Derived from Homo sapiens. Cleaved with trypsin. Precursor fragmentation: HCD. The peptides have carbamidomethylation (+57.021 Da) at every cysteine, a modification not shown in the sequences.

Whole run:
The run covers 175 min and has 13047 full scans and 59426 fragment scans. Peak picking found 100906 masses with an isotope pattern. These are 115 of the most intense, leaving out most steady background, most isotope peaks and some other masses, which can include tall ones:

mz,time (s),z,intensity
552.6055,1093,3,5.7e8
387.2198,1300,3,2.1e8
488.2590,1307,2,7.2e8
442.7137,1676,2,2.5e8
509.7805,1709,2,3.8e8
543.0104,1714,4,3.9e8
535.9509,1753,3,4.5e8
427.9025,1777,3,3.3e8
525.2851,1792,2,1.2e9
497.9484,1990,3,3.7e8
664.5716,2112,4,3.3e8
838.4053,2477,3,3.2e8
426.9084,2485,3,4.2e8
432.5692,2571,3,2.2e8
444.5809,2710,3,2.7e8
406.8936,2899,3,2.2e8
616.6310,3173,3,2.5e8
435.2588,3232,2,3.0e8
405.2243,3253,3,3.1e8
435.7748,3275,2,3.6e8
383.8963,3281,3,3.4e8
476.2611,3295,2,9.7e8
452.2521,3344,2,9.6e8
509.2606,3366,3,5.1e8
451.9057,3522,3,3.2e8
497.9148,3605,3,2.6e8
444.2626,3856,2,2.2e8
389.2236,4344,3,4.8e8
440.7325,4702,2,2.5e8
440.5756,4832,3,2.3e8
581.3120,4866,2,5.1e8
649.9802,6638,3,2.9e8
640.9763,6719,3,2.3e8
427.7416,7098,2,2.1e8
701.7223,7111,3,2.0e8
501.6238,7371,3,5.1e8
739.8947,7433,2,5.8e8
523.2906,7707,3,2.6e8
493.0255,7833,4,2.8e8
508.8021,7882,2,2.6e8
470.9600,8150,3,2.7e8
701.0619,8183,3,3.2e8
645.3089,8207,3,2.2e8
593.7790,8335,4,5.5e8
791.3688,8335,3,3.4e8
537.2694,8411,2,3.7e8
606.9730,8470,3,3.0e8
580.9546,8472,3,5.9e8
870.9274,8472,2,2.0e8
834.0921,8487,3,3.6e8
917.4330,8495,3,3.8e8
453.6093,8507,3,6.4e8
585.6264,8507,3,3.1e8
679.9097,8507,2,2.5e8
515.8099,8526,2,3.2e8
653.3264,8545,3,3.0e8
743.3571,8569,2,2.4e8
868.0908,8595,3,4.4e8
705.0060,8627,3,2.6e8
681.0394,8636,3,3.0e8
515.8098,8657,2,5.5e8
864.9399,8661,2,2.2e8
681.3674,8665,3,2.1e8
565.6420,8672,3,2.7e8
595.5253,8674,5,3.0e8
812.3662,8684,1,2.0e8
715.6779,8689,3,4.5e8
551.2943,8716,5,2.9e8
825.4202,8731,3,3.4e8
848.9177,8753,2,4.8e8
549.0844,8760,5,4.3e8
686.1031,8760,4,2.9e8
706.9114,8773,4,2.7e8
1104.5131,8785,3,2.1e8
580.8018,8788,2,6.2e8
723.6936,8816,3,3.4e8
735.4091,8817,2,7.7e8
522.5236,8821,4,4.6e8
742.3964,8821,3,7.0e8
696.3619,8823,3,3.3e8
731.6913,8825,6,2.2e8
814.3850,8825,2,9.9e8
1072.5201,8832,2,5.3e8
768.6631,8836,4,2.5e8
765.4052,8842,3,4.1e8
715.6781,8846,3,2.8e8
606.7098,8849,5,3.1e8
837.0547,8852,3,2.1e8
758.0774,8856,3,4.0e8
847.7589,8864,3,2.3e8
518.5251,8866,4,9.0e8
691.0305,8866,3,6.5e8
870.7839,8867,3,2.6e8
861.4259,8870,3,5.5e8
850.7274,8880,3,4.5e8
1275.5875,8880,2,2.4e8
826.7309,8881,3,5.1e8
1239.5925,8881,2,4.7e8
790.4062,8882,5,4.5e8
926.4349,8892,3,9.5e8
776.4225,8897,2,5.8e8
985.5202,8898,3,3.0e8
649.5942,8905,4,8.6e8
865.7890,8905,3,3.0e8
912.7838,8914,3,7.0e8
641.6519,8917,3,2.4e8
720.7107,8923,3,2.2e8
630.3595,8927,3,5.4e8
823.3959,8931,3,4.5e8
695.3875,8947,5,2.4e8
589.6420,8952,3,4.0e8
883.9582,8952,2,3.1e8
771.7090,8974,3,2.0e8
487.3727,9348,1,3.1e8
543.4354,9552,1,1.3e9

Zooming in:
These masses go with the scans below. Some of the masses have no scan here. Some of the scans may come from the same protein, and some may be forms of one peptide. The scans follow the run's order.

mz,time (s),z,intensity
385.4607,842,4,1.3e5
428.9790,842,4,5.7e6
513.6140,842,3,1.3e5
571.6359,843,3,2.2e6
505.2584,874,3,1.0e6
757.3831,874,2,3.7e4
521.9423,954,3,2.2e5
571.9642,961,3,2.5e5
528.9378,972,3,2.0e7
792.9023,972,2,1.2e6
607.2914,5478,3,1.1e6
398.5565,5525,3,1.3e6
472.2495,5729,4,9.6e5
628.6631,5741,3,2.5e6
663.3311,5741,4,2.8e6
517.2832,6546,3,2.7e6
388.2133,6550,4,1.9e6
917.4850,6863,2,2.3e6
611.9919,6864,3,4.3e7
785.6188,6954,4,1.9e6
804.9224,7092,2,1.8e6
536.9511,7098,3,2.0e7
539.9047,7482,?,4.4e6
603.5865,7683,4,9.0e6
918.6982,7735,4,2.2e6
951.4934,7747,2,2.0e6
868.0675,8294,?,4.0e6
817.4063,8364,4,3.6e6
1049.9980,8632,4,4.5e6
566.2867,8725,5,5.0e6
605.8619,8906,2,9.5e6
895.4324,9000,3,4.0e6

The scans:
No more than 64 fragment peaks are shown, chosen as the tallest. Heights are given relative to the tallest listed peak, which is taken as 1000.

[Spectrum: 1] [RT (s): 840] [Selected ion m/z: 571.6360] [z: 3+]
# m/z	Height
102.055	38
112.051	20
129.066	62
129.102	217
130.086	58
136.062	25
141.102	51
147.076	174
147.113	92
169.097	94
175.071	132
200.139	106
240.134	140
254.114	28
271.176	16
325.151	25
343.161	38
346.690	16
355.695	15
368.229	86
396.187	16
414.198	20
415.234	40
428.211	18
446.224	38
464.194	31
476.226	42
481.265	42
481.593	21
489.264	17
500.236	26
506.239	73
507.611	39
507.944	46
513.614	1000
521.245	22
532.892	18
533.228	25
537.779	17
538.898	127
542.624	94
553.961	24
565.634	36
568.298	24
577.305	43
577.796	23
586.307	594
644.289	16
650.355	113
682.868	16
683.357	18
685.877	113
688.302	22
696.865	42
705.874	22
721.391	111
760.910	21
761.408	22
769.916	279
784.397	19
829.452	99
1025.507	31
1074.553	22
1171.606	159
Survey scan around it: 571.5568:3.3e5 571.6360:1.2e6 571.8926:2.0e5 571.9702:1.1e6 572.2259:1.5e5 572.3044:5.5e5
Interpreted peaks: 147.113 y1 +K | 489.264 y5 | 829.452 y8 +PSR | 415.234 y8²⁺ | 1074.553 y11 +GST | 537.779 y11²⁺ | 1171.606 y12 +P | 586.307 y12²⁺ | 650.355 y13²⁺ +K | 685.877 y14²⁺ +A | 721.391 y15²⁺ +A | 481.265 y15³⁺ | 769.916 y16²⁺ +P | 513.614 y16³⁺ | 542.624 y17³⁺ +S | 175.071 b2 +SS | 343.161 b4 +PA | 414.198 b5 +A | 129.102 y1-H2O | 130.086 y1-NH3 | 200.139 y2-H2O | 577.305 y12-H2O²⁺ | 577.796 y12-NH3²⁺ | 760.910 y16-H2O²⁺ | 761.408 y16-NH3²⁺ | 254.114 b3-H2O | 325.151 b4-H2O | 396.187 b5-H2O | 147.076 a2 | 565.634 p-H2O³⁺ | 141.102 int PA-CO | 169.097 int PA | 240.134 int PAA | 271.176 int AAK | 368.229 int PAAK
Interpretation: SSPAAKPGSTPSRPSSAK (confidence 99%)
Source protein: Microtubule-associated protein RP/EB family member 2 (MAPRE2, Q15555)

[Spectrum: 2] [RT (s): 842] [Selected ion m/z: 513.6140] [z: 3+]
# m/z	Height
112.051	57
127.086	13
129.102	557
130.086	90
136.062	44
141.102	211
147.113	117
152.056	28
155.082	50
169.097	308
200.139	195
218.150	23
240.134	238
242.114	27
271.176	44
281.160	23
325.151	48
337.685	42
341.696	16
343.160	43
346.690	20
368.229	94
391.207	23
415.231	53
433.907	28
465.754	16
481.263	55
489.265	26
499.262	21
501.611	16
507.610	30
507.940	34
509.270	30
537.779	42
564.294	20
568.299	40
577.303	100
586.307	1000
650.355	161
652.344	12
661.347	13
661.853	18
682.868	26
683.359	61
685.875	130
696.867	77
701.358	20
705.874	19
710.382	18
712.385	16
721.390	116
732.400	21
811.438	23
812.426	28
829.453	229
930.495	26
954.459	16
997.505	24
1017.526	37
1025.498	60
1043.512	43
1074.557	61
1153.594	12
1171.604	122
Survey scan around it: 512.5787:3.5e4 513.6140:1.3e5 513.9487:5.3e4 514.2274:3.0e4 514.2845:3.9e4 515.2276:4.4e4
Compared with scan 1, the neutral mass is about 174.07 Da lighter. The two peak together, so the shorter may have broken off the longer in the ion source. Recurring here: that scan's y11, y11²⁺, y12, y12²⁺, y13²⁺, y14²⁺, y15²⁺ and y15³⁺. Moved by the same mass: that scan's b4 to 169.097 (b2 here), b5 to 240.134 (b3 here).
Interpreted peaks: 147.113 y1 +K | 218.150 y2 +A | 489.265 y5 +PSS | 732.400 y7 +SR | 829.453 y8 +P | 415.231 y8²⁺ | 930.495 y9 +T | 465.754 y9²⁺ | 1017.526 y10 +S | 509.270 y10²⁺ | 1074.557 y11 +G | 537.779 y11²⁺ | 1171.604 y12 +P | 586.307 y12²⁺ | 650.355 y13²⁺ +K | 433.907 y13³⁺ | 685.875 y14²⁺ +A | 721.390 y15²⁺ +A | 481.263 y15³⁺ | 169.097 b2 +PA | 240.134 b3 +A | 368.229 b4 +K | 710.382 b8 | 661.347 b14²⁺ | 696.867 b15²⁺ +A | 129.102 y1-H2O | 130.086 y1-NH3 | 200.139 y2-H2O | 811.438 y8-H2O | 812.426 y8-NH3 | 1153.594 y12-H2O | 577.303 y12-H2O²⁺ | 712.385 y15-H2O²⁺ | 346.690 b8-H2O²⁺ | 652.344 b14-H2O²⁺ | 141.102 a2 | 507.610 p-H2O³⁺ | 507.940 p-NH3³⁺ | 127.086 int PG-CO | 155.082 int PG | 242.114 int PGS | 271.176 int AAK | 343.160 int PGST | 661.853 b14²⁺ 13C
Interpretation: PAAKPGSTPSRPSSAK (confidence 99%)
Source protein: Microtubule-associated protein RP/EB family member 2 (MAPRE2, Q15555)

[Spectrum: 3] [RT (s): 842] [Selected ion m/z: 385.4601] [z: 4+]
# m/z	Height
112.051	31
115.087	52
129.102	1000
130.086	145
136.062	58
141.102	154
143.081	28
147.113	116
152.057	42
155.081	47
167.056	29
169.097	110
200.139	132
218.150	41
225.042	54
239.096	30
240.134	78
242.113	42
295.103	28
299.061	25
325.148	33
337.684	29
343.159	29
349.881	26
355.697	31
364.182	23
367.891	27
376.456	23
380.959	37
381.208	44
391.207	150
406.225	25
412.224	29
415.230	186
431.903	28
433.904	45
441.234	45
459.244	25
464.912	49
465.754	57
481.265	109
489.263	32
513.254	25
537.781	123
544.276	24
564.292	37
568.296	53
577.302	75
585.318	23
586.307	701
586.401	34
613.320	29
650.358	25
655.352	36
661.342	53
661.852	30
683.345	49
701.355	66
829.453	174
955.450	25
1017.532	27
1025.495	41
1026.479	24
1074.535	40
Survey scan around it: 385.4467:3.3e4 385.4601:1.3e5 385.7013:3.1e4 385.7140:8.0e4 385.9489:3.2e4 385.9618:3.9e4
The same neutral mass as scan 2, in a different charge state and at about the same time. Recurring here: scan 2's y8²⁺, y9²⁺, y10, y11²⁺, y12²⁺, y13²⁺, y13³⁺ and y15³⁺.
Interpreted peaks: 147.113 y1 +K | 218.150 y2 +A | 489.263 y5 +PSS | 829.453 y8 +PSR | 415.230 y8²⁺ | 465.754 y9²⁺ +T | 1017.532 y10 +S | 537.781 y11²⁺ +G | 586.307 y12²⁺ +P | 391.207 y12³⁺ | 650.358 y13²⁺ +K | 433.904 y13³⁺ | 481.265 y15³⁺ +AA | 169.097 b2 +PA | 240.134 b3 +A | 355.697 b8²⁺ | 412.224 b13³⁺ | 661.342 b14²⁺ +S | 441.234 b14³⁺ | 464.912 b15³⁺ +A | 129.102 y1-H2O | 130.086 y1-NH3 | 200.139 y2-H2O | 406.225 y8-H2O²⁺ | 577.302 y12-H2O²⁺ | 141.102 a2 | 380.959 p-H2O⁴⁺ | 381.208 p-NH3⁴⁺ | 115.087 int AA-CO | 143.081 int AA | 155.081 int PG | 242.113 int PGS | 343.159 int PGST
Interpretation: PAAKPGSTPSRPSSAK (confidence 99%)
Source protein: Microtubule-associated protein RP/EB family member 2 (MAPRE2, Q15555)

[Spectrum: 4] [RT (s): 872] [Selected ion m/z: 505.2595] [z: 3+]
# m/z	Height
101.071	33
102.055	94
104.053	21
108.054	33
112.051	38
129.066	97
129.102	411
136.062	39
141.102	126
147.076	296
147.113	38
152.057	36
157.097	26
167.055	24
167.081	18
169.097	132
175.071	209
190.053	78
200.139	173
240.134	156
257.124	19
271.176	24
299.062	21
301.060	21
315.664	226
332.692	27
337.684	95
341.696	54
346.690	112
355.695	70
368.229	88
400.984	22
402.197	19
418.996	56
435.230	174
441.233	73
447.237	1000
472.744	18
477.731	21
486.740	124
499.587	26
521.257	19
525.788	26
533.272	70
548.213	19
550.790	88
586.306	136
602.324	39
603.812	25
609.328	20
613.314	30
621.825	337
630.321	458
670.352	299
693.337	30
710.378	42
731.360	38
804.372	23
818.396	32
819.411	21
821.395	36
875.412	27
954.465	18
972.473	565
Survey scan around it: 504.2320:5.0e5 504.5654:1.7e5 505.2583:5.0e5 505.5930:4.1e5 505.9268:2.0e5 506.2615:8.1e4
Against scan 1, this peptide measures about 199.13 Da lighter. The peaks in common include scan 1's b2. Moved by the same mass, divided by the ion's charge: scan 1's y8 to 630.321 (y6 here), y8²⁺ to 315.664 (y6²⁺ here), y11 to 875.412 (y9 here), y12 to 972.473 (y10 here), y12²⁺ to 486.740 (y10²⁺ here).
Interpreted peaks: 533.272 y5 | 630.321 y6 +P | 315.664 y6²⁺ | 731.360 y7 +T | 818.396 y8 +S | 875.412 y9 +G | 972.473 y10 +P | 486.740 y10²⁺ | 550.790 y11²⁺ +K | 586.306 y12²⁺ +A | 621.825 y13²⁺ +A | 670.352 y14²⁺ +P | 447.237 y14³⁺ | 175.071 b2 +SS | 954.465 y10-H2O | 477.731 y10-H2O²⁺ | 613.314 y13-NH3²⁺ | 603.812 b13-H2O²⁺ | 147.076 a2 | 499.587 p-NH3³⁺ | 141.102 int PA-CO | 169.097 int PA | 200.139 int AK | 240.134 int PAA | 271.176 int AAK | 368.229 int PAAK
Interpretation: SSPAAKPGSTPSRPSS (confidence 99%)
Source protein: Microtubule-associated protein RP/EB family member 2 (MAPRE2, Q15555)

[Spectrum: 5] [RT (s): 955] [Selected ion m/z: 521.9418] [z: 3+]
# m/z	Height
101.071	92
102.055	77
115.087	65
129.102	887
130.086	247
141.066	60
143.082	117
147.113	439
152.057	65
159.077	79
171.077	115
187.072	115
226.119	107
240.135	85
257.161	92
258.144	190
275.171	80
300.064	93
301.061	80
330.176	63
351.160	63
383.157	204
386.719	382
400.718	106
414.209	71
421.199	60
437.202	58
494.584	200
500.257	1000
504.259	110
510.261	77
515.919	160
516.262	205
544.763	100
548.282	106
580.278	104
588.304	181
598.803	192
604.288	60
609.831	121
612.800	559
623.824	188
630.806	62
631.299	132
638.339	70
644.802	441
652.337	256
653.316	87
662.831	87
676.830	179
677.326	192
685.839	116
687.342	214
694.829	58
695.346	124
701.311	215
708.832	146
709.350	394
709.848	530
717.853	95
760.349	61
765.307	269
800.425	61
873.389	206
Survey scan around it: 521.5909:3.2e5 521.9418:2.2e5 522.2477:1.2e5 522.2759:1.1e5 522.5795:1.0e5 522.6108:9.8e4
Interpreted peaks: 147.113 y1 +K | 171.077 b2 +[Acetyl]-AG | 504.259 b11²⁺ | 588.304 b13²⁺ +PA | 623.824 b14²⁺ +A | 652.337 b15²⁺ +G | 709.350 b16²⁺ +N | 129.102 y1-H2O | 130.086 y1-NH3 | 143.082 a2 | 516.262 p-NH3³⁺ | 709.848 b16²⁺ 13C
Interpretation: [Acetyl]-AGRGGAARPNGPAAGNK (confidence 70%)
Source protein: Ras-related protein Rab-5C (RAB5C, P51148), if the peptide is right

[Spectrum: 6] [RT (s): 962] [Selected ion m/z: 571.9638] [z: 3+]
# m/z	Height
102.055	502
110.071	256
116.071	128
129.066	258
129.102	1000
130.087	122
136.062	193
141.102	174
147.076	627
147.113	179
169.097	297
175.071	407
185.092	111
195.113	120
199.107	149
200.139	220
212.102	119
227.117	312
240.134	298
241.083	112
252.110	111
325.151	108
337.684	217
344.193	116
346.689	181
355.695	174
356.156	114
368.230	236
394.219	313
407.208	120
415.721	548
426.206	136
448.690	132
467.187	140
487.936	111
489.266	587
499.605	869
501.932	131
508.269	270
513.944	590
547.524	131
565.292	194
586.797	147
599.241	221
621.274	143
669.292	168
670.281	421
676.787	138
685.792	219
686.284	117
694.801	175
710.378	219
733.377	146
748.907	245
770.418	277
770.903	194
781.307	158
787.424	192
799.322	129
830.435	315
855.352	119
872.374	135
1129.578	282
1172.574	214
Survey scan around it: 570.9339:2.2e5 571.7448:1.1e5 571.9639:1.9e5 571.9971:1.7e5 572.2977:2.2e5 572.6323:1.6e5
Interpreted peaks: 147.113 y1 +K | 489.266 y5 | 733.377 y7 +SR[Deamidated] | 830.435 y8 +P | 415.721 y8²⁺ | 586.797 y12²⁺ | 513.944 y16³⁺ | 175.071 b2 +SS | 129.102 y1-H2O | 130.087 y1-NH3 | 200.139 y2-H2O | 407.208 y8-NH3²⁺ | 325.151 b4-H2O | 147.076 a2 | 240.134 int PAA | 368.230 int PAAK
Interpretation: SSPAAKPGSTPSR[Deamidated]PSSAK (confidence 40%)
Source protein: Microtubule-associated protein RP/EB family member 2 (MAPRE2, Q15555), if the peptide is right

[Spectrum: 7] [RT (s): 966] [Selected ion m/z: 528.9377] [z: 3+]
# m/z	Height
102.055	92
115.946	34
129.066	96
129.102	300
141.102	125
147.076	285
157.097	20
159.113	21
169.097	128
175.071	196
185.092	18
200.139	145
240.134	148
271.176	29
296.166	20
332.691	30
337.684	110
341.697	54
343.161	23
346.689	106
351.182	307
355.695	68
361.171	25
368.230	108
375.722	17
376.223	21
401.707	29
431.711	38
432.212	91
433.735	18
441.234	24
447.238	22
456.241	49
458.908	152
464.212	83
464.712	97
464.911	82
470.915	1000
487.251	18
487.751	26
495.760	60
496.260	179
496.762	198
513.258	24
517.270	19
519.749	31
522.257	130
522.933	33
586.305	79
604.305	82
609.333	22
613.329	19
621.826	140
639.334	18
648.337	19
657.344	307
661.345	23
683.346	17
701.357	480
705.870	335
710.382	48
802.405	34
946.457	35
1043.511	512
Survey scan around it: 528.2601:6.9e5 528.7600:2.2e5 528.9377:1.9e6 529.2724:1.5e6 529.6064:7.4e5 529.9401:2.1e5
Relative to scan 4, this peptide measures about 71.03 Da heavier. The peaks in common include scan 4's b2. Shifted by that mass, divided by the ion's charge: that scan's y5 to 604.305 (y6 here), y6 to 701.357 (y7 here), y6²⁺ to 351.182 (y7²⁺ here), y7 to 802.405 (y8 here), y9 to 946.457 (y10 here).
Interpreted peaks: 361.171 y4 | 517.270 y5 +R | 604.305 y6 +S | 701.357 y7 +P | 351.182 y7²⁺ | 802.405 y8 +T | 401.707 y8²⁺ | 946.457 y10 +GS | 1043.511 y11 +P | 522.257 y11²⁺ | 586.305 y12²⁺ +K | 621.826 y13²⁺ +A | 657.344 y14²⁺ +A | 705.870 y15²⁺ +P | 470.915 y15³⁺ | 175.071 b2 +SS | 343.161 b4 +PA | 661.345 b14²⁺ | 683.346 y7-H2O | 513.258 y11-H2O²⁺ | 648.337 y14-H2O²⁺ | 147.076 a2 | 522.933 p-H2O³⁺ | 141.102 int PA-CO | 157.097 int SP-CO | 169.097 int PA | 185.092 int SP | 200.139 int AK | 240.134 int PAA | 271.176 int AAK | 368.230 int PAAK
Interpretation: SSPAAKPGSTPSRPSSA (confidence 99%)
Source protein: Microtubule-associated protein RP/EB family member 2 (MAPRE2, Q15555)

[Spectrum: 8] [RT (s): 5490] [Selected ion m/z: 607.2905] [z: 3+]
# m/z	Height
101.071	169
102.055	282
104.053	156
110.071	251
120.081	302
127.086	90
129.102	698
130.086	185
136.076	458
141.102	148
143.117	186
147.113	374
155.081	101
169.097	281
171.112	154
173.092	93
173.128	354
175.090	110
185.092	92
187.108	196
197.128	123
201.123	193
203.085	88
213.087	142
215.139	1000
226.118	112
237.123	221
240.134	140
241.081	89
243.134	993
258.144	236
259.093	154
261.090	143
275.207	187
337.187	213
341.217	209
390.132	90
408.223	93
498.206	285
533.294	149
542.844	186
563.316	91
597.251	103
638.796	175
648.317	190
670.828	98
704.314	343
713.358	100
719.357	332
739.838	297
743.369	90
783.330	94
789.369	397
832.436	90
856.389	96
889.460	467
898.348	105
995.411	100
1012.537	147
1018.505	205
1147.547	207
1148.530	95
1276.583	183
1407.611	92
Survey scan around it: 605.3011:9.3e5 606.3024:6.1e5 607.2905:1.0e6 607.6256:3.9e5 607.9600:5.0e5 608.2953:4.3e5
Interpreted peaks: 147.113 y1 +K | 275.207 y2 +K | 533.294 y4 +EE | 648.317 y5 +D | 719.357 y6 +A | 832.436 y7 +L | 889.460 y8 +G | 1018.505 y9 +E | 1147.547 y10 +E | 1276.583 y11 +E | 638.796 y11²⁺ | 1407.611 y12 +M | 704.314 y12²⁺ | 739.838 y13²⁺ +A | 789.369 y14²⁺ +V | 243.134 b2 +LE | 129.102 y1-H2O | 130.086 y1-NH3 | 258.144 y4-H2O²⁺ | 215.139 a2 | 143.117 int VA-CO | 171.112 int VA | 175.090 int AM-CO | 203.085 int AM | 241.081 int EE-H2O | 259.093 int EE | 261.090 int ME | 390.132 int MEE | 102.055 imm E | 104.053 imm M
Interpretation: LEVAMEEEGLADEEKK (confidence 99%)
Source protein: Serine/threonine-protein kinase 38-like (STK38L, Q9Y2H1)

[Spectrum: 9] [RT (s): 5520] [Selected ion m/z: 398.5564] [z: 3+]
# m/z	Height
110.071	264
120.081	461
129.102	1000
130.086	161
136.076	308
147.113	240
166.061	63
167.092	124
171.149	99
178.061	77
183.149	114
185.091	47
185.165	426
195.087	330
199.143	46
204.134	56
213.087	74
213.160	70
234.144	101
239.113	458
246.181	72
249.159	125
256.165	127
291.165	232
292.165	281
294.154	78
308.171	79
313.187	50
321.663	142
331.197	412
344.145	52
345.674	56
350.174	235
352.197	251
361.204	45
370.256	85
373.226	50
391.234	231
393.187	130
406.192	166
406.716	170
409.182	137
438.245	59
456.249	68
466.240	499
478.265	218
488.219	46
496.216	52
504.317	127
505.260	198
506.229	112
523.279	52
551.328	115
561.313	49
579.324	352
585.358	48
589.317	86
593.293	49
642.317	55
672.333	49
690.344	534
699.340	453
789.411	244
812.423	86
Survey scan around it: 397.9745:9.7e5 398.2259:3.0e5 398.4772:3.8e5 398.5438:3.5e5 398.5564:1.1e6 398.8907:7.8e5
Interpreted peaks: 147.113 y1 +K | 234.144 y2 +S | 331.197 y3 +P | 478.265 y4 +F | 593.293 y5 +D | 690.344 y6 +P | 345.674 y6²⁺ | 789.411 y7 +V | 504.317 b4 | 129.102 y1-H2O | 130.086 y1-NH3 | 313.187 y3-H2O | 672.333 y6-H2O | 249.159 a2 | 391.234 int YKV | 120.081 imm F | 136.076 imm Y
Interpretation: LYKVPDFPSK (confidence 99%)
Source protein: Sorting nexin-22 (SNX22, Q96L94)

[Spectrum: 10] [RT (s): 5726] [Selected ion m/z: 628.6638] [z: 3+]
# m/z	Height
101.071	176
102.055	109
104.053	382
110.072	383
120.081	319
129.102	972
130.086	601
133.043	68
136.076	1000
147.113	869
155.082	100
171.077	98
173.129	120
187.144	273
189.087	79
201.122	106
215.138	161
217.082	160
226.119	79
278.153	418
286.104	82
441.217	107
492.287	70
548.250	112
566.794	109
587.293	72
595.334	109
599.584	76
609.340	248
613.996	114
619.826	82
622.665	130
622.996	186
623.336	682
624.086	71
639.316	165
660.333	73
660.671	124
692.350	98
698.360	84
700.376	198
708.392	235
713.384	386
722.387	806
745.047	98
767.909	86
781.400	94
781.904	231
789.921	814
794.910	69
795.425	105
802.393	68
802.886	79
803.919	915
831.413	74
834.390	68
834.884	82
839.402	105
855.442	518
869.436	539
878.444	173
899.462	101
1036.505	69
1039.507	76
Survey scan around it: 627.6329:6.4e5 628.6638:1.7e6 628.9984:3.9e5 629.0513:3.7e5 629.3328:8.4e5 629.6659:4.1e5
Interpreted peaks: 147.113 y1 +K | 278.153 y2 +M | 441.217 y3 +Y | 639.316 y5 +PT | 566.794 b10²⁺ | 623.336 b11²⁺ +I | 722.387 b13²⁺ +PT | 803.919 b14²⁺ +Y | 869.436 b15²⁺ +M | 129.102 y1-H2O | 130.086 y1-NH3 | 878.444 y8-H2O | 781.904 y14-H2O²⁺ | 855.442 y15-H2O²⁺ | 713.384 b13-H2O²⁺ | 794.910 b14-H2O²⁺ | 622.665 p-H2O³⁺ | 173.129 int SI-CO | 187.144 int LT-CO | 201.122 int SI | 215.138 int LT | 101.071 imm Q | 102.055 imm E | 104.053 imm M | 120.081 imm F | 136.076 imm Y | 622.996 p-H2O³⁺ 13C
Interpretation: RFEGLTQRGSIPTYMK (confidence 90%)
Source protein: Serine/threonine-protein kinase 38-like (STK38L, Q9Y2H1)

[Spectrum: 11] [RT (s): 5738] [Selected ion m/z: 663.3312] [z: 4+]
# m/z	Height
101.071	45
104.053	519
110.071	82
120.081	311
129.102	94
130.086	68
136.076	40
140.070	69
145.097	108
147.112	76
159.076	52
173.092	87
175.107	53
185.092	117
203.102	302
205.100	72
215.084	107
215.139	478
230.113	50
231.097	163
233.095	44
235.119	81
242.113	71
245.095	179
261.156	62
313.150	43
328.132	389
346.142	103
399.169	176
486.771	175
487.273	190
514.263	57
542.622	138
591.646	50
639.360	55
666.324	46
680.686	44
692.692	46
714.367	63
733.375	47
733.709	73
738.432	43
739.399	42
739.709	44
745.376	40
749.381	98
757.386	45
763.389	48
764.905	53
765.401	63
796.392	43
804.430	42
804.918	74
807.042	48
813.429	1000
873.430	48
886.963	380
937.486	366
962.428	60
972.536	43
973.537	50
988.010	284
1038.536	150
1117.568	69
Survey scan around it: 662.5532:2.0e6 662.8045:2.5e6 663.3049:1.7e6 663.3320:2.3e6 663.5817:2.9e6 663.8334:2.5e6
Interpreted peaks: 147.112 y1 +K | 764.905 y13²⁺ | 813.429 y14²⁺ +P | 542.622 y14³⁺ | 886.963 y15²⁺ +F | 591.646 y15³⁺ | 937.486 y16²⁺ +T | 988.010 y17²⁺ +T | 1038.536 y18²⁺ +T | 692.692 y18³⁺ | 1117.568 y20²⁺ +GT | 745.376 y20³⁺ | 245.095 b2 +[Acetyl]-AM | 346.142 b3 +T | 129.102 y1-H2O | 130.086 y1-NH3 | 804.430 y14-H2O²⁺ | 804.918 y14-NH3²⁺ | 328.132 b3-H2O | 399.169 b4-H2O | 145.097 int TA-CO | 159.076 int GT | 173.092 int TA | 175.107 int TT-CO | 185.092 int TT-H2O | 203.102 int TT | 205.100 int MT-CO | 215.084 int MT-H2O | 230.113 int TAG | 233.095 int MT | 104.053 imm M | 110.071 imm H | 120.081 imm F | 765.401 y13²⁺ 13C
Interpretation: [Acetyl]-AMTAGTTTTFPMSNHTRERVTVAK (confidence 90%)
Source protein: Serine/threonine-protein kinase 38-like (STK38L, Q9Y2H1)

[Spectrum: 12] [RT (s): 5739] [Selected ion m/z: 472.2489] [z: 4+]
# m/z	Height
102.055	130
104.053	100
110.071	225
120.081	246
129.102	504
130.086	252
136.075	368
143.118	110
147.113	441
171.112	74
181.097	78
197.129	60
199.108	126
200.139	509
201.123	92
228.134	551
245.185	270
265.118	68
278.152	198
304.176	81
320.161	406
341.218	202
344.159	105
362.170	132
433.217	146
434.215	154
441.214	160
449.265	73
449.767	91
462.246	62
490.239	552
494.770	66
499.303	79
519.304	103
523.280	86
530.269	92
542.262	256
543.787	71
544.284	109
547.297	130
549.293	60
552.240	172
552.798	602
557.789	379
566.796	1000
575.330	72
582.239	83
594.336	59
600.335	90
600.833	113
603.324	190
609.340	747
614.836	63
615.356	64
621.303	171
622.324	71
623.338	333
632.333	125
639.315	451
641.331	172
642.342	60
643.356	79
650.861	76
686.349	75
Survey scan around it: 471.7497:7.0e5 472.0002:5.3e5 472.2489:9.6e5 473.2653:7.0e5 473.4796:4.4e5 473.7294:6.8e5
Interpreted peaks: 147.113 y1 +K | 278.152 y2 +M | 441.214 y3 +Y | 542.262 y4 +T | 639.315 y5 +P | 320.161 y5²⁺ | 641.331 y11²⁺ | 304.176 b2 +RF | 433.217 b3 +E | 490.239 b4 +G | 603.324 b5 +L | 494.770 b8²⁺ +TQR | 523.280 b9²⁺ +G | 566.796 b10²⁺ +S | 623.338 b11²⁺ +I | 129.102 y1-H2O | 130.086 y1-NH3 | 621.303 y5-H2O | 632.333 y11-H2O²⁺ | 557.789 b10-H2O²⁺ | 462.246 a4 | 575.330 a5 | 143.118 int GL-CO | 171.112 int GL | 181.097 int PT-H2O | 199.108 int PT | 201.123 int SI | 265.118 int TY | 344.159 int PTY-H2O | 362.170 int PTY | 102.055 imm E | 104.053 imm M | 120.081 imm F | 136.075 imm Y
Interpretation: RFEGLTQRGSIPTYMK isolated at M+2 (confidence 99%)
Source protein: Serine/threonine-protein kinase 38-like (STK38L, Q9Y2H1)

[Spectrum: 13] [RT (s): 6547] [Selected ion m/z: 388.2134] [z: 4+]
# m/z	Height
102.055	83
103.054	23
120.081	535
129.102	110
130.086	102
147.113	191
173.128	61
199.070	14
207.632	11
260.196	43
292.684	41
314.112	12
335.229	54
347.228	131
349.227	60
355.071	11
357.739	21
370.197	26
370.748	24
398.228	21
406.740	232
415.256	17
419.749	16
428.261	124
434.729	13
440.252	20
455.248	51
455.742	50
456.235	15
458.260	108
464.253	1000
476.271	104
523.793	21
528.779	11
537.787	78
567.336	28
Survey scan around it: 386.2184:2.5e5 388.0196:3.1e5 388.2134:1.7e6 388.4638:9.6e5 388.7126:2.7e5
Interpreted peaks: 147.113 y1 +K | 260.196 y2 +L | 347.228 y3 +S | 476.271 y4 +E | 207.632 b3²⁺ +RTR | 292.684 b5²⁺ +LG | 349.227 b6²⁺ +L | 406.740 b7²⁺ +D | 464.253 b8²⁺ +D | 537.787 b9²⁺ +F | 129.102 y1-H2O | 130.086 y1-NH3 | 458.260 y4-H2O | 567.336 b5-NH3 | 398.228 b7-NH3²⁺ | 455.248 b8-H2O²⁺ | 455.742 b8-NH3²⁺ | 528.779 b9-H2O²⁺ | 428.261 int TRLG | 102.055 imm E | 120.081 imm F
Interpretation: RTRLGLDDFESLK (confidence 99%)
Source protein: Serine/threonine-protein kinase 38-like (STK38L, Q9Y2H1)

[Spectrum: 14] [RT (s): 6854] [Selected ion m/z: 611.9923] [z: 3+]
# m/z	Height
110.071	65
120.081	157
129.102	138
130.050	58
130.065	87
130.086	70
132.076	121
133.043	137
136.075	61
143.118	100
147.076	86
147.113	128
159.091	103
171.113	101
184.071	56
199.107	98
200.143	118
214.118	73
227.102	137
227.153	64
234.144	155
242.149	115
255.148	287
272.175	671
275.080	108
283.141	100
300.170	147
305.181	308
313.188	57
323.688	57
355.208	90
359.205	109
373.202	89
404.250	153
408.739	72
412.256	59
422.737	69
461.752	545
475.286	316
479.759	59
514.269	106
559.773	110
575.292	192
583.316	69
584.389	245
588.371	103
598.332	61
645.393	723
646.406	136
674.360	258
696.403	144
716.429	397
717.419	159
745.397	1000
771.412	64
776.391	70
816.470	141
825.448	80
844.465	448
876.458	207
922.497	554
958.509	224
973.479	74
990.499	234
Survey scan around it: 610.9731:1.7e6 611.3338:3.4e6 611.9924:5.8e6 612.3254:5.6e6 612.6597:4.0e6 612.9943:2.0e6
Interpreted peaks: 147.113 y1 +K | 234.144 y2 +S | 305.181 y3 +A | 404.250 y4 +V | 475.286 y5 +A | 588.371 y6 +I | 645.393 y7 +G | 716.429 y8 +A | 876.458 y9 +C | 990.499 y10 +N | 575.292 b5 | 674.360 b6 +V | 745.397 b7 +A | 373.202 b7²⁺ | 844.465 b8 +V | 422.737 b8²⁺ | 958.509 b9 +N | 479.759 b9²⁺ | 559.773 b10²⁺ +C | 129.102 y1-H2O | 130.086 y1-NH3 | 973.479 y10-NH3 | 816.470 a8 | 143.118 int VA-CO | 171.113 int VA | 214.118 int VN | 242.149 int AGI | 275.080 int NC | 313.188 int AGIA | 120.081 imm F | 133.043 imm C(cam)
Interpretation: FGRVDVAVNCAGIAVASK (confidence 99%)
Source protein: 3-hydroxyacyl-CoA dehydrogenase type-2 (HSD17B10, Q99714)

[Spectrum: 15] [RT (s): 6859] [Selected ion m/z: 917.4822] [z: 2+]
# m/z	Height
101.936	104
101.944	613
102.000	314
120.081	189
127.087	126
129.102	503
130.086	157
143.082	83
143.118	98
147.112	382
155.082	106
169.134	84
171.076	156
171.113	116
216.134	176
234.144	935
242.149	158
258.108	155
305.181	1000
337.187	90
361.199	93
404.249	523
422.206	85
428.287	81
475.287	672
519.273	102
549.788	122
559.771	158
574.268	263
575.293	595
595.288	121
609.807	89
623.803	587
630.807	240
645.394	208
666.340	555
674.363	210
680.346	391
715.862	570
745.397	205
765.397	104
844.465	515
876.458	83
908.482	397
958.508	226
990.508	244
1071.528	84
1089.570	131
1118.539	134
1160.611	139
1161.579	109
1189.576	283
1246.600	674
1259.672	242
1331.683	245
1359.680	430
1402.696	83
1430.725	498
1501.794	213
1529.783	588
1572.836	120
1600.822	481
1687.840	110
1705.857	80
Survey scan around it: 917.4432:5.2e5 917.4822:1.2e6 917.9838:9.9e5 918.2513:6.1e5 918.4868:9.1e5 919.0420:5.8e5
Same neutral mass as scan 14, at another charge and at about the same time. The peaks in common include scan 14's y1, y2, y3, y4, y5, y7, y9 and y10.
Interpreted peaks: 147.112 y1 +K | 234.144 y2 +S | 305.181 y3 +A | 404.249 y4 +V | 475.287 y5 +A | 645.394 y7 +GI | 876.458 y9 +CA | 990.508 y10 +N | 1089.570 y11 +V | 1160.611 y12 +A | 1259.672 y13 +V | 361.199 b3 +FGR | 575.293 b5 +VD | 674.363 b6 +V | 745.397 b7 +A | 844.465 b8 +V | 958.508 b9 +N | 1118.539 b10 +C | 559.771 b10²⁺ | 1189.576 b11 +A | 595.288 b11²⁺ | 1246.600 b12 +G | 623.803 b12²⁺ | 1359.680 b13 +I | 680.346 b13²⁺ | 1430.725 b14 +A | 715.862 b14²⁺ | 1529.783 b15 +V | 765.397 b15²⁺ | 1600.822 b16 +A | 1687.840 b17 +S | 129.102 y1-H2O | 130.086 y1-NH3 | 216.134 y2-H2O | 1161.579 a11 | 1331.683 a13 | 1501.794 a15 | 1572.836 a16 | 908.482 p-H2O²⁺ | 143.118 int VA-CO | 171.113 int VA | 242.149 int AGI | 120.081 imm F
Interpretation: FGRVDVAVNCAGIAVASK (confidence 99%)
Source protein: 3-hydroxyacyl-CoA dehydrogenase type-2 (HSD17B10, Q99714)

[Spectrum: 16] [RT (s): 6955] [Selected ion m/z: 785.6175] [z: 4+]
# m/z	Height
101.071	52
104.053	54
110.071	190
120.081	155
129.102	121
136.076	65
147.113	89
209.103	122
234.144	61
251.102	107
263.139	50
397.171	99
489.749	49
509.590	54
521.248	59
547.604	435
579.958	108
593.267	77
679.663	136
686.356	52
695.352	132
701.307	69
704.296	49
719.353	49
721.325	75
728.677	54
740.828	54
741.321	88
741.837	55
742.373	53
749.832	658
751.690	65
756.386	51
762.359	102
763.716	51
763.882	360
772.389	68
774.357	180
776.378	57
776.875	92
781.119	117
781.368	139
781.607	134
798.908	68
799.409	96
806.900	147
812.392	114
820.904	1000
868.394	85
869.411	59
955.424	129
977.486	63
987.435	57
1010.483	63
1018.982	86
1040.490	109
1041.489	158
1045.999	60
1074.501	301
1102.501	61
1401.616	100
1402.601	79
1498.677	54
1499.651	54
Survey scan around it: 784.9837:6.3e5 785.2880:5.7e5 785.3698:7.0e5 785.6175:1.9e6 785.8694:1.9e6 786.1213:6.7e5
Interpreted peaks: 147.113 y1 +K | 234.144 y2 +S | 593.267 y5 +NMN | 721.325 y6 +Q | 868.394 y7 +F | 955.424 y8 +S | 1102.501 y9 +F | 1401.616 y12 +PSD | 701.307 y12²⁺ | 1498.677 y13 +P | 749.832 y13²⁺ | 209.103 b2 +AH | 695.352 b11²⁺ | 763.882 b12²⁺ +H | 509.590 b12³⁺ | 820.904 b13²⁺ +N | 547.604 b13³⁺ | 579.958 b14³⁺ +P | 1018.982 b17²⁺ +PSD | 679.663 b17³⁺ | 728.677 b18³⁺ +F | 129.102 y1-H2O | 704.296 y6-NH3 | 740.828 y13-H2O²⁺ | 741.321 y13-NH3²⁺ | 686.356 b11-H2O²⁺ | 812.392 b13-NH3²⁺ | 1010.483 b17-NH3²⁺ | 781.119 p-NH3⁴⁺ | 397.171 int PPSD | 101.071 imm Q | 104.053 imm M | 110.071 imm H | 120.081 imm F | 136.076 imm Y | 781.368 p-NH3⁴⁺ 13C
Interpretation: AHRTEFYRNLTHNPPSDFSFQNMNSK isolated at M+1 (confidence 99%)
Source protein: Serine/threonine-protein kinase 38-like (STK38L, Q9Y2H1)

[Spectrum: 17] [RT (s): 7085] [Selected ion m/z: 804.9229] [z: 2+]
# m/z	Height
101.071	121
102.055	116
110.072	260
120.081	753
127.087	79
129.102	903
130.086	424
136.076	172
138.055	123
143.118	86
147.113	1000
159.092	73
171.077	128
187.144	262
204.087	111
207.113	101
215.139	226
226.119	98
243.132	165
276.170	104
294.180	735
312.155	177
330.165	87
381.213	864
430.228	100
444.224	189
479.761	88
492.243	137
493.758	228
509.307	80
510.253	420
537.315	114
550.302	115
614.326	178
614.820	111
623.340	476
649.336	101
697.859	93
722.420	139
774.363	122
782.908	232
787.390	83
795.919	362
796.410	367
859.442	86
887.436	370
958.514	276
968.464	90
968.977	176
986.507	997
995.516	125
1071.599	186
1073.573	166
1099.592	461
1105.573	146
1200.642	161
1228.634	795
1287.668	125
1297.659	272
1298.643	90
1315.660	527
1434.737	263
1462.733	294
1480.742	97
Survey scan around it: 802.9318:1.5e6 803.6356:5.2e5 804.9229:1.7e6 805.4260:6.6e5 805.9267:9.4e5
Interpreted peaks: 147.113 y1 +K | 294.180 y2 +F | 381.213 y3 +S | 510.253 y4 +E | 623.340 y5 +L | 995.516 y8 +CLV | 697.859 y11²⁺ +QRD | 215.139 b2 +TL | 614.326 b5 +QRD | 774.363 b6 +C | 887.436 b7 +L | 444.224 b7²⁺ | 986.507 b8 +V | 493.758 b8²⁺ | 1099.592 b9 +L | 550.302 b9²⁺ | 1228.634 b10 +E | 614.820 b10²⁺ | 1315.660 b11 +S | 1462.733 b12 +F | 129.102 y1-H2O | 130.086 y1-NH3 | 276.170 y2-H2O | 492.243 y4-H2O | 1297.659 b11-H2O | 1298.643 b11-NH3 | 649.336 b11-H2O²⁺ | 187.144 a2 | 859.442 a7 | 958.514 a8 | 1071.599 a9 | 1200.642 a10 | 1287.668 a11 | 1434.737 a12 | 795.919 p-H2O²⁺ | 796.410 p-NH3²⁺ | 243.132 int LE | 312.155 int LES-H2O | 330.165 int LES | 101.071 imm Q | 102.055 imm E | 120.081 imm F
Interpretation: TLQRDCLVLESFK (confidence 99%)
Source protein: Phosphatidylinositol 4-phosphate 5-kinase type-1 gamma (PIP5K1C, O60331)

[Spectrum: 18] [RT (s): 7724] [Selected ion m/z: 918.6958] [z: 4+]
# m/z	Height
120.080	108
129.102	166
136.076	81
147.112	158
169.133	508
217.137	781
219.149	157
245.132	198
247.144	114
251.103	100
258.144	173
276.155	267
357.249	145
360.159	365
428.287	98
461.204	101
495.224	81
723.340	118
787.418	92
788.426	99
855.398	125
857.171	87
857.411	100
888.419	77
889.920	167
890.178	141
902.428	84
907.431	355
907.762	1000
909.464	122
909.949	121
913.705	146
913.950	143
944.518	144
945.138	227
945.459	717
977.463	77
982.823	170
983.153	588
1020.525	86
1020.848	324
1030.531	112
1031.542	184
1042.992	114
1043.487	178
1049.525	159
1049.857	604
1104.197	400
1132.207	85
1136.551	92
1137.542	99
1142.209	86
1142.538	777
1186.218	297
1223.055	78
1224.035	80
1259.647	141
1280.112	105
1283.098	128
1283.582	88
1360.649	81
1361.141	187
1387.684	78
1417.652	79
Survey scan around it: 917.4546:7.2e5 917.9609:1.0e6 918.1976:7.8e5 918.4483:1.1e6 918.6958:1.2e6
Interpreted peaks: 147.112 y1 +K | 276.155 y2 +E | 1042.992 y18²⁺ | 1283.098 y22²⁺ | 1361.141 y24²⁺ +GV | 907.762 y24³⁺ | 1417.652 y25²⁺ +L | 945.459 y25³⁺ | 983.153 y26³⁺ +L | 1020.848 y27³⁺ +L | 1049.857 y28³⁺ +S | 1104.197 y29³⁺ +Y | 1142.538 y30³⁺ +D | 1186.218 y31³⁺ +M | 889.920 y31⁴⁺ | 245.132 b2 +IM | 360.159 b3 +D | 723.340 b6 +YSL | 1132.207 b30³⁺ | 129.102 y1-H2O | 258.144 y2-H2O | 217.137 a2 | 913.705 p-H2O⁴⁺ | 913.950 p-NH3⁴⁺ | 251.103 int YS | 136.076 imm Y | 890.178 y31⁴⁺ 13C | 1043.487 y18²⁺ 13C
Interpretation: IMDYSLLLGVHN[Deamidated]IDQHERERQAQGAQSTSDEK isolated at M+2 (confidence 40%); IMDYSLLLGVHNIDQHERERQ[Deamidated]AQGAQSTSDEK isolated at M+2 (confidence 10%); IMDYSLLLGVHNIDQHERERQAQ[Deamidated]GAQSTSDEK isolated at M+2 (confidence 10%); IMDYSLLLGVHNIDQ[Deamidated]HERERQAQGAQSTSDEK isolated at M+2 (confidence 10%)
Source protein: Phosphatidylinositol 4-phosphate 5-kinase type-1 gamma (PIP5K1C, O60331), if the peptide is right

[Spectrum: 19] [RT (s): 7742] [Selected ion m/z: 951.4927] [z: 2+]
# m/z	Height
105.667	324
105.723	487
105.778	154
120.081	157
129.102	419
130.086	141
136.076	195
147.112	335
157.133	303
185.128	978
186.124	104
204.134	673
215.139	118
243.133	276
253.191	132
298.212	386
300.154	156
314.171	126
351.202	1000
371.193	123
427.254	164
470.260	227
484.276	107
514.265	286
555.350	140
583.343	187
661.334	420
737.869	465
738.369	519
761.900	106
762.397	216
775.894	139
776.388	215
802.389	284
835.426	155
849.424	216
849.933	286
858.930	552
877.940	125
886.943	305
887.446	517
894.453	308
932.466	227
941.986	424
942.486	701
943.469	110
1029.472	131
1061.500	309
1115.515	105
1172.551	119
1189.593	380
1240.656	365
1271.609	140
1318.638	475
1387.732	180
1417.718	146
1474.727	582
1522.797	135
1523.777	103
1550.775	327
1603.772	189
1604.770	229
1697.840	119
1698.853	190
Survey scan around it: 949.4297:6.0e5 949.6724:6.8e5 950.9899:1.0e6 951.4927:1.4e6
Interpreted peaks: 147.112 y1 +K | 204.134 y2 +G | 351.202 y3 +F | 514.265 y4 +Y | 661.334 y5 +F | 932.466 y7 +RD | 1061.500 y8 +E | 1189.593 y9 +K | 1318.638 y10 +E | 1417.718 y11 +V | 1474.727 y12 +G | 737.869 y12²⁺ | 1603.772 y13 +E | 802.389 y13²⁺ | 858.930 y14²⁺ +L | 894.453 y15²⁺ +A | 185.128 b2 +LA | 298.212 b3 +L | 427.254 b4 +E | 484.276 b5 +G | 583.343 b6 +V | 1240.656 b11 | 1550.775 b13 +FY | 775.894 b13²⁺ | 1697.840 b14 +F | 849.424 b14²⁺ | 877.940 b15²⁺ +G | 129.102 y1-H2O | 130.086 y1-NH3 | 186.124 y2-H2O | 1698.853 y14-H2O | 849.933 y14-H2O²⁺ | 157.133 a2 | 555.350 a6 | 941.986 p-H2O²⁺ | 942.486 p-NH3²⁺ | 215.139 int LE-CO | 243.133 int LE | 300.154 int LEG | 314.171 int ALE | 371.193 int ALEG | 120.081 imm F | 136.076 imm Y | 738.369 y12²⁺ 13C | 1604.770 y13 13C
Interpretation: LALEGVEKERDFYFGK isolated at M+1 (confidence 99%)
Source protein: Microtubule-associated protein RP/EB family member 2 (MAPRE2, Q15555)

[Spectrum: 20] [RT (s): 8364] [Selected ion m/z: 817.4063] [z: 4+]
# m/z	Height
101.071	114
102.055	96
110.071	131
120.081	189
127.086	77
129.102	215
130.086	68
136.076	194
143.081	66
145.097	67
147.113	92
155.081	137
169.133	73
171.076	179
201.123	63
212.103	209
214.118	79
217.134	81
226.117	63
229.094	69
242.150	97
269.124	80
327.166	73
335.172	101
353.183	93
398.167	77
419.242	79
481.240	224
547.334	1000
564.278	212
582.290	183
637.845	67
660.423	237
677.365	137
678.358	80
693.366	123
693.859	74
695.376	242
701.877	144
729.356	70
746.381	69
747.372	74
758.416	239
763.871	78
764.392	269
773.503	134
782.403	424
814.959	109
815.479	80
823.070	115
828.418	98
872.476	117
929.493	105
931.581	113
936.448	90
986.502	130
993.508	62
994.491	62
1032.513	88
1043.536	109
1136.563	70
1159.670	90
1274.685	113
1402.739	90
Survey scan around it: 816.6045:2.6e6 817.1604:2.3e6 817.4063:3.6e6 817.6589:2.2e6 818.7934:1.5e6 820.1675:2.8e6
Interpreted peaks: 147.113 y1 +K | 547.334 y4 +PFR | 660.423 y5 +I | 773.503 y6 +I | 931.581 y8 +GT | 1159.670 y10 +NN | 1274.685 y11 +D | 637.845 y11²⁺ | 1402.739 y12 +Q | 701.877 y12²⁺ | 758.416 y13²⁺ +I | 814.959 y14²⁺ +I | 872.476 y15²⁺ +D | 929.493 y16²⁺ +N | 1043.536 y18²⁺ +NN | 1136.563 y20²⁺ +GE | 155.081 b2 +PG | 353.183 b4 +PT | 481.240 b5 +Q | 582.290 b6 +T | 695.376 b7 +L | 782.403 b8 +S | 994.491 b10 +PN[Deamidated] | 129.102 y1-H2O | 130.086 y1-NH3 | 217.134 y3-NH3²⁺ | 693.366 y12-NH3²⁺ | 335.172 b4-H2O | 564.278 b6-H2O | 677.365 b7-H2O | 764.392 b8-H2O | 127.086 a2 | 201.123 int LS | 229.094 int NN | 242.150 int IQ | 327.166 int PTQ | 101.071 imm Q | 102.055 imm E | 120.081 imm F
Interpretation: PGPTQTLSPN[Deamidated]GENNNDIIQDNNGTIIPFRK isolated at M+1 (confidence 85%)
Source protein: Microtubule-associated protein RP/EB family member 2 (MAPRE2, Q15555)

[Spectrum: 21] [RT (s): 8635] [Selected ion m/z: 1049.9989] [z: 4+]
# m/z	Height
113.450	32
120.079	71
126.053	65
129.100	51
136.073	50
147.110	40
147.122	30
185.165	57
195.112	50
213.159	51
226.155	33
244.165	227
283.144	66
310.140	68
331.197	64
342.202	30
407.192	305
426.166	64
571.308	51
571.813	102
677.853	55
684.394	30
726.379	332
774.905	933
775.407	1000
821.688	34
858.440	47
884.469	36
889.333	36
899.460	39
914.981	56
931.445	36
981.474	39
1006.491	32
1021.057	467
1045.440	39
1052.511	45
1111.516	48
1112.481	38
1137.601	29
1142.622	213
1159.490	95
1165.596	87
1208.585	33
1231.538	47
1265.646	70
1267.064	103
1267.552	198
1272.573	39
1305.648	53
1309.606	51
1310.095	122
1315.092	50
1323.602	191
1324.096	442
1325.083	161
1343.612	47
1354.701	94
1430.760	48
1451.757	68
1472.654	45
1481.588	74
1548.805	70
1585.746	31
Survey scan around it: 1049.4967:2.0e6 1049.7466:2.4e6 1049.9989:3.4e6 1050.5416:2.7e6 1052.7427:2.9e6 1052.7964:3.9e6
Interpreted peaks: 147.110 y1 +K | 244.165 y2 +P | 1142.622 y10 | 571.813 y10²⁺ | 1354.701 y12 +PD | 677.853 y12²⁺ | 1451.757 y13 +P | 726.379 y13²⁺ | 1548.805 y14 +P | 774.905 y14²⁺ | 426.166 b3 +FYD | 889.333 b7 | 1481.588 b12 | 1231.538 b21²⁺ | 1267.064 b22²⁺ +A | 1323.602 b23²⁺ +I | 226.155 y2-H2O | 1315.092 b23-NH3²⁺ | 283.144 a2 | 195.112 int PP | 310.140 int PPD | 407.192 int PPPD | 120.079 imm F | 136.073 imm Y | 775.407 y14²⁺ 13C | 1324.096 b23²⁺ 13C
Interpretation: FYDANYDGKEYDPVEARQGQDAIPPPDPGEQIFNLPK isolated at M+3 (confidence 90%)
Source protein: Microtubule-associated protein RP/EB family member 2 (MAPRE2, Q15555)

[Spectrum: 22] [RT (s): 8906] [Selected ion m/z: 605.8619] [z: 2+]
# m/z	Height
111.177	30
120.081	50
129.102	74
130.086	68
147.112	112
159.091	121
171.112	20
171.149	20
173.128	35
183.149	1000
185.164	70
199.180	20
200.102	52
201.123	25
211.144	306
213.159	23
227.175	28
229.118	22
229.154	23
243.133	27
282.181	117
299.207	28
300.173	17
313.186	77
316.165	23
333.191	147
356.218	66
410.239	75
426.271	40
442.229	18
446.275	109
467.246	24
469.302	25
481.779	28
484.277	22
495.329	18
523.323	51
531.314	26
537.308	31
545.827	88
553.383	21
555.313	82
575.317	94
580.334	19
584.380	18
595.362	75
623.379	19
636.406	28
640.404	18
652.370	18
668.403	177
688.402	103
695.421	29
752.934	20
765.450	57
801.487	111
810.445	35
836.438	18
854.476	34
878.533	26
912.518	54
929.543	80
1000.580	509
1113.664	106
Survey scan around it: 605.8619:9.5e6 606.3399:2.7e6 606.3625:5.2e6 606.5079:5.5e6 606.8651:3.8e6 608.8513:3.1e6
Interpreted peaks: 147.112 y1 +K | 333.191 y2 +W | 446.275 y3 +L | 575.317 y4 +E | 688.402 y5 +L | 801.487 y6 +L | 929.543 y7 +Q | 1000.580 y8 +A | 1113.664 y9 +I | 211.144 b2 +PI | 282.181 b3 +A | 410.239 b4 +Q | 523.323 b5 +L | 636.406 b6 +L | 765.450 b7 +E | 878.533 b8 +L | 129.102 y1-H2O | 130.086 y1-NH3 | 316.165 y2-NH3 | 912.518 y7-NH3 | 183.149 a2 | 495.329 a5 | 199.180 int LL-CO | 200.102 int AQ | 227.175 int LL | 243.133 int LE | 300.173 int LW | 313.186 int IAQ | 356.218 int LLE | 426.271 int IAQL | 469.302 int LLEL | 484.277 int QLLE | 159.091 imm W
Interpretation: PIAQLLELWK (confidence 99%)
Source protein: Isoform 2 of Ribosomal protein S6 kinase alpha-2 (RPS6KA2, Q15349-2) (or a close relative)

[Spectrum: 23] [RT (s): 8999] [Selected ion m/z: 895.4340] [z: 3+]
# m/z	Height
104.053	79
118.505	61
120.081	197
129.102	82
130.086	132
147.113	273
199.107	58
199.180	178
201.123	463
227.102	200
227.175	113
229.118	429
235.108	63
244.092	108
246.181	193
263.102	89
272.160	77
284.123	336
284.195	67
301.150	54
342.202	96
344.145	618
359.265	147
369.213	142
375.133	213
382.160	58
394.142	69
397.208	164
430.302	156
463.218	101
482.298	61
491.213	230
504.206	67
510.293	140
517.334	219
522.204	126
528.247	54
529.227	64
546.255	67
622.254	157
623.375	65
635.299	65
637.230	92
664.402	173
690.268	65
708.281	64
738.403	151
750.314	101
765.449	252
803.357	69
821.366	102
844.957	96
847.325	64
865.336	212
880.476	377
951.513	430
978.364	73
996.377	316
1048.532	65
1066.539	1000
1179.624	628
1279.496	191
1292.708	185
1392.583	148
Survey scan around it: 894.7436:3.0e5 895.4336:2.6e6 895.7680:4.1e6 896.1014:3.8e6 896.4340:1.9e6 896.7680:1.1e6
Interpreted peaks: 147.113 y1 +K | 246.181 y2 +V | 359.265 y3 +L | 430.302 y4 +A | 517.334 y5 +S | 664.402 y6 +F | 765.449 y7 +T | 880.476 y8 +D | 951.513 y9 +A | 1066.539 y10 +D | 1179.624 y11 +L | 1292.708 y12 +L | 844.957 y16²⁺ | 229.118 b2 +DL | 344.145 b3 +D | 491.213 b4 +F | 622.254 b5 +M | 750.314 b6 +Q | 865.336 b7 +D | 996.377 b8 +M | 1279.496 b11 +PEG | 1392.583 b12 +L | 129.102 y1-H2O | 130.086 y1-NH3 | 1048.532 y10-H2O | 847.325 b7-H2O | 978.364 b8-H2O | 201.123 a2 | 463.218 a4 | 199.107 int PE-CO | 199.180 int LL-CO | 227.102 int PE | 227.175 int LL | 235.108 int FS | 244.092 int QD | 263.102 int DF | 272.160 int SAL | 284.123 int PEG | 284.195 int GLL | 342.202 int LLD | 375.133 int MQD | 394.142 int DFM | 397.208 int PEGL | 510.293 int PEGLL | 522.204 int DFMQ | 623.375 int PEGLLL | 104.053 imm M | 120.081 imm F
Interpretation: DLDFMQDMPEGLLLDADTFSALVK (confidence 99%)
Source protein: Phosphatidylinositol 4-phosphate 5-kinase type-1 gamma (PIP5K1C, O60331)

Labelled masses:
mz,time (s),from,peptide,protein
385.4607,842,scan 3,PAAKPGSTPSRPSSAK,MAPRE2
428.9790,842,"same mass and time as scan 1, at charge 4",SSPAAKPGSTPSRPSSAK,MAPRE2
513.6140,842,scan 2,PAAKPGSTPSRPSSAK,MAPRE2
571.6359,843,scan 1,SSPAAKPGSTPSRPSSAK,MAPRE2
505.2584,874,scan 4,SSPAAKPGSTPSRPSS,MAPRE2
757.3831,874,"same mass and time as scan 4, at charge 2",SSPAAKPGSTPSRPSS,MAPRE2
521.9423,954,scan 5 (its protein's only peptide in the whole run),[Acetyl]-AGRGGAARPNGPAAGNK (uncertain),"RAB5C, if the peptide is right (rests on one peptide)"
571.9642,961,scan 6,SSPAAKPGSTPSR[Deamidated]PSSAK (only a guess),"MAPRE2, if the peptide is right"
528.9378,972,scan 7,SSPAAKPGSTPSRPSSA,MAPRE2
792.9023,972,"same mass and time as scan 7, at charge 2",SSPAAKPGSTPSRPSSA,MAPRE2
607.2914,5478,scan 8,LEVAMEEEGLADEEKK,STK38L
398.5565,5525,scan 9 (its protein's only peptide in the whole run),LYKVPDFPSK,SNX22 (rests on one peptide)
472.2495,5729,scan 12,RFEGLTQRGSIPTYMK isolated at M+2,STK38L
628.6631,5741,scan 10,RFEGLTQRGSIPTYMK,STK38L
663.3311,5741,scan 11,[Acetyl]-AMTAGTTTTFPMSNHTRERVTVAK,STK38L
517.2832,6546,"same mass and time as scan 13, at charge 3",RTRLGLDDFESLK,STK38L
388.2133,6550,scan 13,RTRLGLDDFESLK,STK38L
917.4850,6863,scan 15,FGRVDVAVNCAGIAVASK,HSD17B10
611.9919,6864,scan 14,FGRVDVAVNCAGIAVASK,HSD17B10
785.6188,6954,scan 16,AHRTEFYRNLTHNPPSDFSFQNMNSK isolated at M+1,STK38L
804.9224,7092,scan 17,TLQRDCLVLESFK,PIP5K1C
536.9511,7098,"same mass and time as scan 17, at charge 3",TLQRDCLVLESFK,PIP5K1C
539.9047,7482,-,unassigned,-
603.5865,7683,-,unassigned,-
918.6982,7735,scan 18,IMDYSLLLGVHN[Deamidated]IDQHERERQAQGAQSTSDEK isolated at M+2 (only a guess),"PIP5K1C, if the peptide is right"
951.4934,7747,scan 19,LALEGVEKERDFYFGK isolated at M+1,MAPRE2
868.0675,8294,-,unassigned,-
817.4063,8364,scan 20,PGPTQTLSPN[Deamidated]GENNNDIIQDNNGTIIPFRK isolated at M+1,MAPRE2
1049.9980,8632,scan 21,FYDANYDGKEYDPVEARQGQDAIPPPDPGEQIFNLPK isolated at M+3,MAPRE2
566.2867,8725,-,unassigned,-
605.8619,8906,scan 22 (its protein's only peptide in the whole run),PIAQLLELWK,RPS6KA2 (or a close relative) (rests on one peptide)
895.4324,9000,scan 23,DLDFMQDMPEGLLLDADTFSALVK,PIP5K1C

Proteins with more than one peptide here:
- Scans 1, 2, 3, 4, 7, 19, 20 and 21: 7 peptides of Microtubule-associated protein RP/EB family member 2 (MAPRE2, Q15555). These scans cover residues 2-31, 157-193, 208-225 and 256-271 of its 327 residues. Scan 6 may belong here too.
- Scans 8, 10, 11, 12, 13 and 16: 5 peptides of Serine/threonine-protein kinase 38-like (STK38L, Q9Y2H1). These scans cover residues 2-25, 49-64, 82-94, 241-266 and 445-460 of its 464 residues.
- Scans 17 and 23: 2 peptides of Phosphatidylinositol 4-phosphate 5-kinase type-1 gamma (PIP5K1C, O60331). These scans cover residues 277-313 of its 668 residues. Scan 18 may belong here too.